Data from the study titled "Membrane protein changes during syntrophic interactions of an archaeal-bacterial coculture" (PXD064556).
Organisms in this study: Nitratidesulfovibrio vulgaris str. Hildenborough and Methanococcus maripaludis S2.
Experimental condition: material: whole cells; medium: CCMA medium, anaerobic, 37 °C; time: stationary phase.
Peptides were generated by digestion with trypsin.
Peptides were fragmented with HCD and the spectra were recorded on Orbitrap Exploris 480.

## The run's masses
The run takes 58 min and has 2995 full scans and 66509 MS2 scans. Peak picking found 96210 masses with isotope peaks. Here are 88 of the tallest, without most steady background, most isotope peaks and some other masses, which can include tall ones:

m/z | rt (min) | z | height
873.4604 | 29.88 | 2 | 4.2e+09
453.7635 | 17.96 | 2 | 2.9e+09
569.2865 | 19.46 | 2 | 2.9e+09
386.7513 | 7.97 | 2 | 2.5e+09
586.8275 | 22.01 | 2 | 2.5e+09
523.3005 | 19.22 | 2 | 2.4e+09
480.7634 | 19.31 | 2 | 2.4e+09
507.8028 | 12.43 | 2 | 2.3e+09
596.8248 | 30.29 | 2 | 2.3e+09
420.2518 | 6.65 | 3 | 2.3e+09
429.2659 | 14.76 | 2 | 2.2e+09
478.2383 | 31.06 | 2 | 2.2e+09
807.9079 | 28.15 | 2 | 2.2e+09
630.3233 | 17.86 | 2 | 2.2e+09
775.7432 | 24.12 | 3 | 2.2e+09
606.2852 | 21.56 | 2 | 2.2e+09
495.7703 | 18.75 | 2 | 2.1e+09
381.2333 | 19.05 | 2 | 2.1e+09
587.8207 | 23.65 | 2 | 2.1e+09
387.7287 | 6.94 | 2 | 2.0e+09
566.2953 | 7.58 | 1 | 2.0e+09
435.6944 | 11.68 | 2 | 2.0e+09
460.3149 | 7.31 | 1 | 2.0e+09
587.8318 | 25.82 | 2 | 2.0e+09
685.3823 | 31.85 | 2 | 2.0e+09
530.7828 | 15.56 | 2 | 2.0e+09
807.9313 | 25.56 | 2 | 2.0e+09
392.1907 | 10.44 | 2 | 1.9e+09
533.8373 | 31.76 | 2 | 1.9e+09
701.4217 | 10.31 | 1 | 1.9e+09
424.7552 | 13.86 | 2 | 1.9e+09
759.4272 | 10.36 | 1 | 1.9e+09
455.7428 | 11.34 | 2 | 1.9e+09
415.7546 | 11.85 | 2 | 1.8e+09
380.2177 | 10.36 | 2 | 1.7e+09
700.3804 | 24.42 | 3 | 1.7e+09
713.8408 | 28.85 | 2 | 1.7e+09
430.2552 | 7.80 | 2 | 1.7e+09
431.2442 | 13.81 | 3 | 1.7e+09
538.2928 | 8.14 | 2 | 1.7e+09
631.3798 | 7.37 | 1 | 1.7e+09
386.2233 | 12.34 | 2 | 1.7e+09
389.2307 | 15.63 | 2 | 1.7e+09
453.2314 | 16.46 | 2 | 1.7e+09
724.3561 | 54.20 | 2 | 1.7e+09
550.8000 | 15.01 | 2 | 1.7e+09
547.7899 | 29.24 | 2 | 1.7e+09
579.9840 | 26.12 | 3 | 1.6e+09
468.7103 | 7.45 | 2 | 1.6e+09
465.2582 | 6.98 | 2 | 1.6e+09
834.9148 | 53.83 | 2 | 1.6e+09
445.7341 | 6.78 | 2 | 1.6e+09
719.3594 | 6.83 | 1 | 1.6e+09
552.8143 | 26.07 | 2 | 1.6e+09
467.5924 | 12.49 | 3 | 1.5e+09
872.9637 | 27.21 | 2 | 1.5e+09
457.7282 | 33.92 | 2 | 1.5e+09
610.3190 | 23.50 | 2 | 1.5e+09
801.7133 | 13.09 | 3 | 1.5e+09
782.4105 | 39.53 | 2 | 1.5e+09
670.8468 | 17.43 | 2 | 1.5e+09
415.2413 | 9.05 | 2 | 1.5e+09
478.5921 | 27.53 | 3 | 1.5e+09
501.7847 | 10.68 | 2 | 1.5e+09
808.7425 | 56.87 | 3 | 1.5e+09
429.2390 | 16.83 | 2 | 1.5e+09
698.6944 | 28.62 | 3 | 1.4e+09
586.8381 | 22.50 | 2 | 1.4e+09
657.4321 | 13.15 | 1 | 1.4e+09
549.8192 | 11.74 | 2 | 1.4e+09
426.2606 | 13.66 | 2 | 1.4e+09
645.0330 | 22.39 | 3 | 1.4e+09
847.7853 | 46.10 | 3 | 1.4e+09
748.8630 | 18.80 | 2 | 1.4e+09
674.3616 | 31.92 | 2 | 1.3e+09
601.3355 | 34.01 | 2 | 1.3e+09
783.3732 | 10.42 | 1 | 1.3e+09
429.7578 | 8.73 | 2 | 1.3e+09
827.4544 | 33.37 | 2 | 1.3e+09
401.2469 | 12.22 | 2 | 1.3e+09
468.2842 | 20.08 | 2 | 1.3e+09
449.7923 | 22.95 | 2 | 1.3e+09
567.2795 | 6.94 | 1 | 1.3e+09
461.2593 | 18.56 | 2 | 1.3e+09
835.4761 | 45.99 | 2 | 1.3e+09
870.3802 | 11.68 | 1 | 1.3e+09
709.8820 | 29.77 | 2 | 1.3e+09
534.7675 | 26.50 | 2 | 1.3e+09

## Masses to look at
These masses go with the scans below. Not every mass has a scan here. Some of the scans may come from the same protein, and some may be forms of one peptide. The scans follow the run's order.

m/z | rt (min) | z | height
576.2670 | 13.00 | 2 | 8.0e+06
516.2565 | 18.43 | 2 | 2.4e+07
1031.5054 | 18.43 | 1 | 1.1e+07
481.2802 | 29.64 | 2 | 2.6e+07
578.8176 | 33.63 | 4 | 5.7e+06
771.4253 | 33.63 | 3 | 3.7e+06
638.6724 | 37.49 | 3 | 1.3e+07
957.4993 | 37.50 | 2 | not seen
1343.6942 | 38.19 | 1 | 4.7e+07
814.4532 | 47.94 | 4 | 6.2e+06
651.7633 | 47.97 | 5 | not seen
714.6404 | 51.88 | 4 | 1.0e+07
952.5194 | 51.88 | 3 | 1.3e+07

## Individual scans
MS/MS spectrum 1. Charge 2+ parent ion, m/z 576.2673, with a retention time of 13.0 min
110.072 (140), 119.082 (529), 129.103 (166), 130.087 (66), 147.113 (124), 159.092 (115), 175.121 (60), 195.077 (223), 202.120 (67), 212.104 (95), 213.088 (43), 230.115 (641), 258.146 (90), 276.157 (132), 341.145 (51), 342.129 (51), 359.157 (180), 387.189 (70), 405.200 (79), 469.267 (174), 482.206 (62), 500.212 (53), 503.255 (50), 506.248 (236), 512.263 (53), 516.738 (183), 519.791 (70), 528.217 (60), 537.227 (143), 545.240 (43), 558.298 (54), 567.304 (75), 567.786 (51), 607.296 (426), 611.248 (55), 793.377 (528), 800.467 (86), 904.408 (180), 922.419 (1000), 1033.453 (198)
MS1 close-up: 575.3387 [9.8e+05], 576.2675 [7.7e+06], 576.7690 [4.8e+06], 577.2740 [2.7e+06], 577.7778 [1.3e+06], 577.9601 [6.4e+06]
What it could be:
- TQEWTTEEK [99%]
Peak annotations: 129.103 (y1-H2O), 130.087 (y1-NH3), 147.113 (y1), 159.092 (imm. W), 202.120 (a2), 212.104 (b2-H2O), 213.088 (b2-NH3), 230.115 (b2), 258.146 (y2-H2O), 276.157 (y2), 341.145 (b3-H2O), 342.129 (b3-NH3), 359.157 (b3), 387.189 (y3-H2O), 405.200 (y3), 506.248 (y4), 516.738 (y8-H2O++), 528.217 (b4-NH3), 545.240 (b4), 607.296 (y5), 793.377 (y6), 904.408 (y7-H2O), 922.419 (y7), 1033.453 (y8-NH3)

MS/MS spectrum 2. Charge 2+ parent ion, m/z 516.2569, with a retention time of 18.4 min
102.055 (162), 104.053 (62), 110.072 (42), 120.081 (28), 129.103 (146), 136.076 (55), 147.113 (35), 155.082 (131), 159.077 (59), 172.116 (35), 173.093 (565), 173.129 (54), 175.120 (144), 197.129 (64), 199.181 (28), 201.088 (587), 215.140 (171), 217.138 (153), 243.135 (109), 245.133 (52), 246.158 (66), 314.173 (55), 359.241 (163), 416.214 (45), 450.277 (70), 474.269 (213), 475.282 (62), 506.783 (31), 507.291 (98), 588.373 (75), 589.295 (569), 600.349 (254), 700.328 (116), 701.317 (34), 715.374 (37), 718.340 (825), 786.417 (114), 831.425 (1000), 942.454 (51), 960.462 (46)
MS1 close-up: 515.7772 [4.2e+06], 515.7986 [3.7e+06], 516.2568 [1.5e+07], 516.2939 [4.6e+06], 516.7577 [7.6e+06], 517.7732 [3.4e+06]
What it could be:
- AELEDDLAR [99%]
Peak annotations: 102.055 (imm. E), 173.093 (a2), 175.120 (y1), 201.088 (b2), 215.140 (EL-CO internal), 243.135 (EL internal), 246.158 (y2), 314.173 (b3), 359.241 (y3), 416.214 (y7++), 474.269 (y4), 589.295 (y5), 700.328 (y6-H2O), 701.317 (y6-NH3), 718.340 (y6), 831.425 (y7), 942.454 (y8-H2O), 960.462 (y8)

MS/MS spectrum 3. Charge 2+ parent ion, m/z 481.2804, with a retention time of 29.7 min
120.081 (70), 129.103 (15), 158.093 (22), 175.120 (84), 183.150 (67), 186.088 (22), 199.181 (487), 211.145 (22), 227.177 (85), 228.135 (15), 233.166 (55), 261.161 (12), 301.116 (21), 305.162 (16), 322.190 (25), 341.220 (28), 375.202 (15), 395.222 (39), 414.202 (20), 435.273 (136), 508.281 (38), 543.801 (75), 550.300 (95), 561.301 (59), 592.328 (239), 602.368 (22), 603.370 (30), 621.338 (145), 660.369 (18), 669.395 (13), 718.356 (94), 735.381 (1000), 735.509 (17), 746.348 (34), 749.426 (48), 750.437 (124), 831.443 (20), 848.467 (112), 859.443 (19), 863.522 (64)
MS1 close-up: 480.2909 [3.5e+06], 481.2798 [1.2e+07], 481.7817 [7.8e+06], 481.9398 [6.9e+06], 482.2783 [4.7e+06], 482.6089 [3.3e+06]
What it could be:
- LINADLFR [99%]
Peak annotations: 120.081 (imm. F), 158.093 (y1-NH3), 175.120 (y1), 186.088 (NA internal), 199.181 (a2), 227.177 (b2), 228.135 (IN internal), 233.166 (LF-CO internal), 261.161 (LF internal), 301.116 (NAD internal), 305.162 (y2-NH3), 322.190 (y2), 341.220 (b3), 414.202 (INAD internal), 435.273 (y3), 550.300 (y4), 621.338 (y5), 718.356 (y6-NH3), 735.381 (y6), 831.443 (y7-NH3), 848.467 (y7)

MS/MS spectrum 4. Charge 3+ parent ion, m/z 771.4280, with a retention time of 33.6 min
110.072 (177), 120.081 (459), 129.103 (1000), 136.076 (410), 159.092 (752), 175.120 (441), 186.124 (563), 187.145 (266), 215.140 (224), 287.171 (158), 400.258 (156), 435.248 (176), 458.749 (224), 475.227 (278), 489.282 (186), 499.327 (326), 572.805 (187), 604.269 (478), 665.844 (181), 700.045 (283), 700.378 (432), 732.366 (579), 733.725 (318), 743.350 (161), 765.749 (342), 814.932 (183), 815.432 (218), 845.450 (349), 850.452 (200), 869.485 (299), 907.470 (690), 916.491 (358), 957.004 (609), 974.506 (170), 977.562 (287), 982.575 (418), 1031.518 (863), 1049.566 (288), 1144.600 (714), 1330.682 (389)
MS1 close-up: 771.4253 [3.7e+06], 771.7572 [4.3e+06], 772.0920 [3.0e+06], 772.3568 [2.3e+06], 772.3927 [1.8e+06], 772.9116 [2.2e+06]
What it could be:
- LTGKVNAANLWLDALKEQGDR [90%]
Peak annotations: 159.092 (imm. W), 175.120 (y1), 186.124 (GK internal), 187.145 (a2), 215.140 (b2), 287.171 (TGK internal), 400.258 (b4), 435.248 (b9++), 458.749 (y8++), 475.227 (y4), 499.327 (b5), 572.805 (y10++), 604.269 (y5), 665.844 (y11++), 700.045 (y19+++), 700.378 (y19+++ isotope), 732.366 (y6), 733.725 (y20+++), 765.749 (precursor-NH3+++), 814.932 (y14++), 815.432 (y14++ isotope), 845.450 (y7), 850.452 (y15++), 869.485 (b9), 907.470 (y16++), 916.491 (y8), 957.004 (y17++), 982.575 (b10), 1031.518 (y9), 1049.566 (y19++), 1144.600 (y10), 1330.682 (y11)

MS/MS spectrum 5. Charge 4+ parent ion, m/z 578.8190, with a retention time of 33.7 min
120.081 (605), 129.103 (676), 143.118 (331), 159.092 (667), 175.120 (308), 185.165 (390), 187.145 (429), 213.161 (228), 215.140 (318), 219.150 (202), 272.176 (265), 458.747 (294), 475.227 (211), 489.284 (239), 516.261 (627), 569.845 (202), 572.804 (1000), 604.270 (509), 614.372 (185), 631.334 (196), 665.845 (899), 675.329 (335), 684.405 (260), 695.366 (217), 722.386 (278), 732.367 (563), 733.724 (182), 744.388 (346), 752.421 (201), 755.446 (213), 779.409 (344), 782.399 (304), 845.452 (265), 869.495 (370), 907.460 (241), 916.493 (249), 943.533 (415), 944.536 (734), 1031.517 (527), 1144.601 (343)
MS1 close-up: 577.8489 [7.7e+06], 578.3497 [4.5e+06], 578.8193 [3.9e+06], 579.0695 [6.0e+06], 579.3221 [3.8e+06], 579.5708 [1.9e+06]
The same neutral mass as scan 4, in a different charge state and at about the same time. Recurring here: that scan's y8, y8++, y9, y10, y10++, y11++, y16++ and y20+++.
What it could be:
- LTGKVNAANLWLDALKEQGDR [99%]
Peak annotations: 159.092 (imm. W), 175.120 (y1), 187.145 (a2), 215.140 (b2), 458.747 (y8++), 475.227 (y4), 516.261 (y9++), 572.804 (y10++), 604.270 (y5), 665.845 (y11++), 684.405 (b7), 722.386 (y12++), 732.367 (y6), 733.724 (y20+++), 755.446 (b8), 779.409 (y13++), 845.452 (y7), 869.495 (b9), 907.460 (y16++), 916.493 (y8), 1031.517 (y9), 1144.601 (y10)

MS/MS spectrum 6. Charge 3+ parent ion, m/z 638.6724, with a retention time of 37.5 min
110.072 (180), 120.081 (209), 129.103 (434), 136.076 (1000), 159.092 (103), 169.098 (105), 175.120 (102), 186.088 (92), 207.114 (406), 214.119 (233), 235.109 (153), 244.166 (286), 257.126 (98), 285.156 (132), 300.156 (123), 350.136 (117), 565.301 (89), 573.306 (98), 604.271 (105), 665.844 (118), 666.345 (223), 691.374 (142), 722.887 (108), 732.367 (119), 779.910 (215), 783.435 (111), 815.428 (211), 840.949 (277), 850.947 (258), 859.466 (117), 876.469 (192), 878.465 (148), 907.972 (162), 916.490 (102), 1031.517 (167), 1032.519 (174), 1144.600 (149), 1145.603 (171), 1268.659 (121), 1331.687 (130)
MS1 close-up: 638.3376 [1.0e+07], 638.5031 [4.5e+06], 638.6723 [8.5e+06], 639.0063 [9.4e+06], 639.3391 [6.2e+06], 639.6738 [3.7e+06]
Relative to scan 5, the neutral mass is about 398.25 Da lighter. Shared peaks include scan 5's y1, y5, y6, y8, y9, y10 and y11++.
What it could be:
- VNAAN(deam)LWLDALKEQGDR [75%]
- VNAANLWLDALKEQGDR via the M+1 peak [15%]
A deamidated peptide is hard to tell from a heavier isotope of the unmodified one.
Peak annotations for the leading candidate: 159.092 (imm. W), 175.120 (y1), 214.119 (b2), 257.126 (NAA internal), 285.156 (b3), 300.156 (AN(deam)L internal), 604.271 (y5), 665.844 (y11++), 732.367 (y6), 916.490 (y8), 1031.517 (y9), 1032.519 (y9 isotope), 1144.600 (y10), 1145.603 (y10 isotope)

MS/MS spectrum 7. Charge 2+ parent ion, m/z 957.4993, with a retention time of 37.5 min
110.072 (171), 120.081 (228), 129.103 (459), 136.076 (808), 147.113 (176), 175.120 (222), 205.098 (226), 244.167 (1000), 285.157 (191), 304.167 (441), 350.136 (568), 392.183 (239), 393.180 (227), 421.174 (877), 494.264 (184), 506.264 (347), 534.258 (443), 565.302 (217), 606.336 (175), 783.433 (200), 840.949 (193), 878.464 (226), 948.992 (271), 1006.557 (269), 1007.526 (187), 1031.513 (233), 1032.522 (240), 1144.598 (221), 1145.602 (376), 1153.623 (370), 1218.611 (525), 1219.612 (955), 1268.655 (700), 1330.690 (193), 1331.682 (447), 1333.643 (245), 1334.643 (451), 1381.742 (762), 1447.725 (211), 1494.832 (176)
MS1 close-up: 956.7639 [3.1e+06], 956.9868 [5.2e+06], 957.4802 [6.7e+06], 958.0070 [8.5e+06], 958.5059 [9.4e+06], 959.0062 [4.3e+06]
What it could be:
- VNAANLWLDALKEQGDR via the M+1 peak [40%]
- VNAAN(deam)LWLDALKEQGDR [20%]
- something unlisted [40%]
A deamidated peptide is hard to tell from a heavier isotope of the unmodified one.
Peak annotations for the leading candidate: 175.120 (y1), 285.157 (b3), 1031.513 (y9), 1032.522 (y9 isotope), 1144.598 (y10), 1145.602 (y10 isotope), 1330.690 (y11), 1331.682 (y11 isotope)

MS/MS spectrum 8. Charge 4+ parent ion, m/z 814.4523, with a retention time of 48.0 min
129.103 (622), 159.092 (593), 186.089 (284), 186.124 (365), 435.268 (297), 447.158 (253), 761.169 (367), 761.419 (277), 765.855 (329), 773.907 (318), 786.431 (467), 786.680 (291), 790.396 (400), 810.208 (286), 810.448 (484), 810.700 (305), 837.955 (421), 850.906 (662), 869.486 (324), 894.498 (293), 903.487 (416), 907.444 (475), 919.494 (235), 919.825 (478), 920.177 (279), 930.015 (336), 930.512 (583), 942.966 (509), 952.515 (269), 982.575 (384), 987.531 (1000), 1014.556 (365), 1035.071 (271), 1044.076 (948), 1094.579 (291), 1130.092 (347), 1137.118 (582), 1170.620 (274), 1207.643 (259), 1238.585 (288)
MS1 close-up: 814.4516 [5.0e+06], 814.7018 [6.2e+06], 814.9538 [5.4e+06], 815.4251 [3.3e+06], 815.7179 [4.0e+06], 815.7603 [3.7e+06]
Relative to scan 4, this peptide measures about 942.52 Da heavier. Shared peaks include that scan's b9 and b10. Shifted by that mass, divided by the ion's charge: that scan's y8++ to 930.015 (y16++ here), y10++ to 1044.076 (y18++ here), y11++ to 1137.118 (y19++ here).
What it could be:
- LTGKVNAANLWLDALKEQGDRLINADLFR [90%]
Peak annotations: 159.092 (imm. W), 773.907 (y13++), 837.955 (y14++), 869.486 (b9), 894.498 (y15++), 919.494 (y24+++), 919.825 (y24+++ isotope), 930.015 (y16++), 930.512 (y16++ isotope), 952.515 (y25+++), 982.575 (b10), 987.531 (y17++), 1035.071 (y18-H2O++), 1044.076 (y18++), 1137.118 (y19++)

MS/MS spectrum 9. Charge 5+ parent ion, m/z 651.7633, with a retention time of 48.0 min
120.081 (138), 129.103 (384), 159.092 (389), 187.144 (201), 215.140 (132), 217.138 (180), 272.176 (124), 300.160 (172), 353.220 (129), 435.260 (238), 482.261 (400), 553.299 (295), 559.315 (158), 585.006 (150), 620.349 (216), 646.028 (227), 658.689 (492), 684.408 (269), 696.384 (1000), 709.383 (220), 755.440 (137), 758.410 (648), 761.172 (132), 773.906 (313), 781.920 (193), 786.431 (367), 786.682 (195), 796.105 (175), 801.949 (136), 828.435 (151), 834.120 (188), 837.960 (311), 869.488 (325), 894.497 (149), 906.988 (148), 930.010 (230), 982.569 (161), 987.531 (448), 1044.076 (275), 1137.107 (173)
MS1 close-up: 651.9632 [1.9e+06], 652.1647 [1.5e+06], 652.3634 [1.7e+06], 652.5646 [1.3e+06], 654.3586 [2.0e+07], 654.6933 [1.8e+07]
Same neutral mass as scan 8, at another charge and at about the same time. The peaks in common include that scan's b10, y13++, y14++, y15++, y16++, y17++, y18++ and y19++.
What it could be:
- LTGKVNAANLWLDALKEQGDRLINADLFR [90%]
Peak annotations: 120.081 (imm. F), 159.092 (imm. W), 187.144 (a2), 215.140 (b2), 620.349 (y16+++), 658.689 (y17+++), 684.408 (b7), 696.384 (y18+++), 709.383 (y12++), 755.440 (b8), 758.410 (y19+++), 773.906 (y13++), 796.105 (y20+++), 834.120 (y21+++), 837.960 (y14++), 869.488 (b9), 894.497 (y15++), 930.010 (y16++), 982.569 (b10), 987.531 (y17++), 1044.076 (y18++), 1137.107 (y19++)

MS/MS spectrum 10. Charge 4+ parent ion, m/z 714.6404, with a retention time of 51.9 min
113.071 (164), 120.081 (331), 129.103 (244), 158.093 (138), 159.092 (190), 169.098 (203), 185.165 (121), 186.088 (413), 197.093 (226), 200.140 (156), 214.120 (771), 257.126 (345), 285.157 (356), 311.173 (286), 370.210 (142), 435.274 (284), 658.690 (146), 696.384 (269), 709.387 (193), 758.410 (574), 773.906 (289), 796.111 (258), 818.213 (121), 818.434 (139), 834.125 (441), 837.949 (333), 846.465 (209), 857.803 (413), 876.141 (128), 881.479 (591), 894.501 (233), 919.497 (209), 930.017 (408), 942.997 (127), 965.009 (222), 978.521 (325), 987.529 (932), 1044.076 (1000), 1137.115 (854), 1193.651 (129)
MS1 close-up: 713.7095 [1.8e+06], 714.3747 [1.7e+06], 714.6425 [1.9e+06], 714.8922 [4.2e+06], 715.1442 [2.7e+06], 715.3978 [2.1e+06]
Against scan 8, the neutral mass is about 399.25 Da lighter. The peaks in common include that scan's y13++, y14++, y15++, y16++, y17++, y18++, y19++ and y24+++.
What it could be:
- VNAANLWLDALKEQGDRLINADLFR [99%]
Peak annotations: 120.081 (imm. F), 158.093 (y1-NH3), 159.092 (imm. W), 186.088 (NA internal), 197.093 (b2-NH3), 214.120 (b2), 257.126 (NAA internal), 285.157 (b3), 311.173 (y5++), 370.210 (AANL internal), 435.274 (y3), 658.690 (y17+++), 696.384 (y18+++), 709.387 (y12++), 758.410 (y19+++), 773.906 (y13++), 796.111 (y20+++), 834.125 (y21+++), 837.949 (y14++), 857.803 (y22+++), 881.479 (y23+++), 894.501 (y15++), 919.497 (y24+++), 930.017 (y16++), 978.521 (y17-H2O++), 987.529 (y17++), 1044.076 (y18++), 1137.115 (y19++), 1193.651 (y20++)

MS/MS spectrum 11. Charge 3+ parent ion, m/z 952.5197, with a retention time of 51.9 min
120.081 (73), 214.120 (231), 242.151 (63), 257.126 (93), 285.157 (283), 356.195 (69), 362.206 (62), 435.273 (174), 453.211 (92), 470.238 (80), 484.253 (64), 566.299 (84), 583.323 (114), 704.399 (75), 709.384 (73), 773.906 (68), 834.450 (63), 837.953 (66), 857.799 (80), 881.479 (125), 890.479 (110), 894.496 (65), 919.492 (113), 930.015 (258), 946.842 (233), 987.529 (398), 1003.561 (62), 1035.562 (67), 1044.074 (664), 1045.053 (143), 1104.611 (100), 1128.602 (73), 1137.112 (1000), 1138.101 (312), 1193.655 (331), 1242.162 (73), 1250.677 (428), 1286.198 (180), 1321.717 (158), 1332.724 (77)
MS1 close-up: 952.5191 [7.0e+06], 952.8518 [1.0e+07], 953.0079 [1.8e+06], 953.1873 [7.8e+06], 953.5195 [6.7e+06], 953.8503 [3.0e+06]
The same neutral mass as scan 10, at another charge and at about the same time. The peaks in common include that scan's y16++, y17++, y18++, y19++, y20++, y22+++, y23+++ and y24+++.
What it could be:
- VNAANLWLDALKEQGDRLINADLFR [99%]
Peak annotations: 120.081 (imm. F), 214.120 (b2), 257.126 (NAA internal), 285.157 (b3), 356.195 (b4), 435.273 (y3), 453.211 (b5-NH3), 470.238 (b5), 566.299 (b6-NH3), 583.323 (b6), 709.384 (y12++), 773.906 (y13++), 837.953 (y14++), 857.799 (y22+++), 881.479 (y23+++), 894.496 (y15++), 919.492 (y24+++), 930.015 (y16++), 946.842 (precursor-NH3+++), 987.529 (y17++), 1035.562 (y18-NH3++), 1044.074 (y18++), 1128.602 (y19-NH3++), 1137.112 (y19++), 1193.655 (y20++), 1242.162 (y21-NH3++), 1250.677 (y21++), 1286.198 (y22++), 1321.717 (y23++)
Looks chimeric with: AMLQQDLTLWASAIASGK (2+, m/z 952.50): 362.206 (y4), 704.399 (y8), 890.479 (y9), 1003.561 (y10), 1104.611 (y11), 1332.724 (y13)

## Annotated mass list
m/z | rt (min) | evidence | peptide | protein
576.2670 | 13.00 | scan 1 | TQEWTTEEK | HD domain/sensory box protein (Q72DA9)
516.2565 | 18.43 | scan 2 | AELEDDLAR | HD domain/sensory box protein (Q72DA9)
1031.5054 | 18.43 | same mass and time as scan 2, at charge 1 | AELEDDLAR | HD domain/sensory box protein (Q72DA9)
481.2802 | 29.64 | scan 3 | LINADLFR | HD domain/sensory box protein (Q72DA9)
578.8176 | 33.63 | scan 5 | LTGKVNAANLWLDALKEQGDR | HD domain/sensory box protein (Q72DA9)
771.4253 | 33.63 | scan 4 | LTGKVNAANLWLDALKEQGDR | HD domain/sensory box protein (Q72DA9)
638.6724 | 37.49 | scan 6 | VNAAN(deam)LWLDALKEQGDR (uncertain) | HD domain/sensory box protein (Q72DA9)
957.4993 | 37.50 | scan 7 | VNAANLWLDALKEQGDR via the M+1 peak (only a guess) | HD domain/sensory box protein (Q72DA9), if the peptide is right
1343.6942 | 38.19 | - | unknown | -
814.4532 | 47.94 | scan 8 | LTGKVNAANLWLDALKEQGDRLINADLFR | HD domain/sensory box protein (Q72DA9)
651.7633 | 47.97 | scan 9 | LTGKVNAANLWLDALKEQGDRLINADLFR | HD domain/sensory box protein (Q72DA9)
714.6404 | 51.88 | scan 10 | VNAANLWLDALKEQGDRLINADLFR | HD domain/sensory box protein (Q72DA9)
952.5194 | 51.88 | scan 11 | VNAANLWLDALKEQGDRLINADLFR | HD domain/sensory box protein (Q72DA9)

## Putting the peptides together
- Scans 1, 2, 3, 4, 5, 6, 8, 9, 10 and 11: 7 peptides of HD domain/sensory box protein (DVU_1020, Q72DA9, Nitratidesulfovibrio vulgaris). These scans cover residues 2-10, 54-62 and 68-96 of its 701 residues. Scan 7 may belong here too.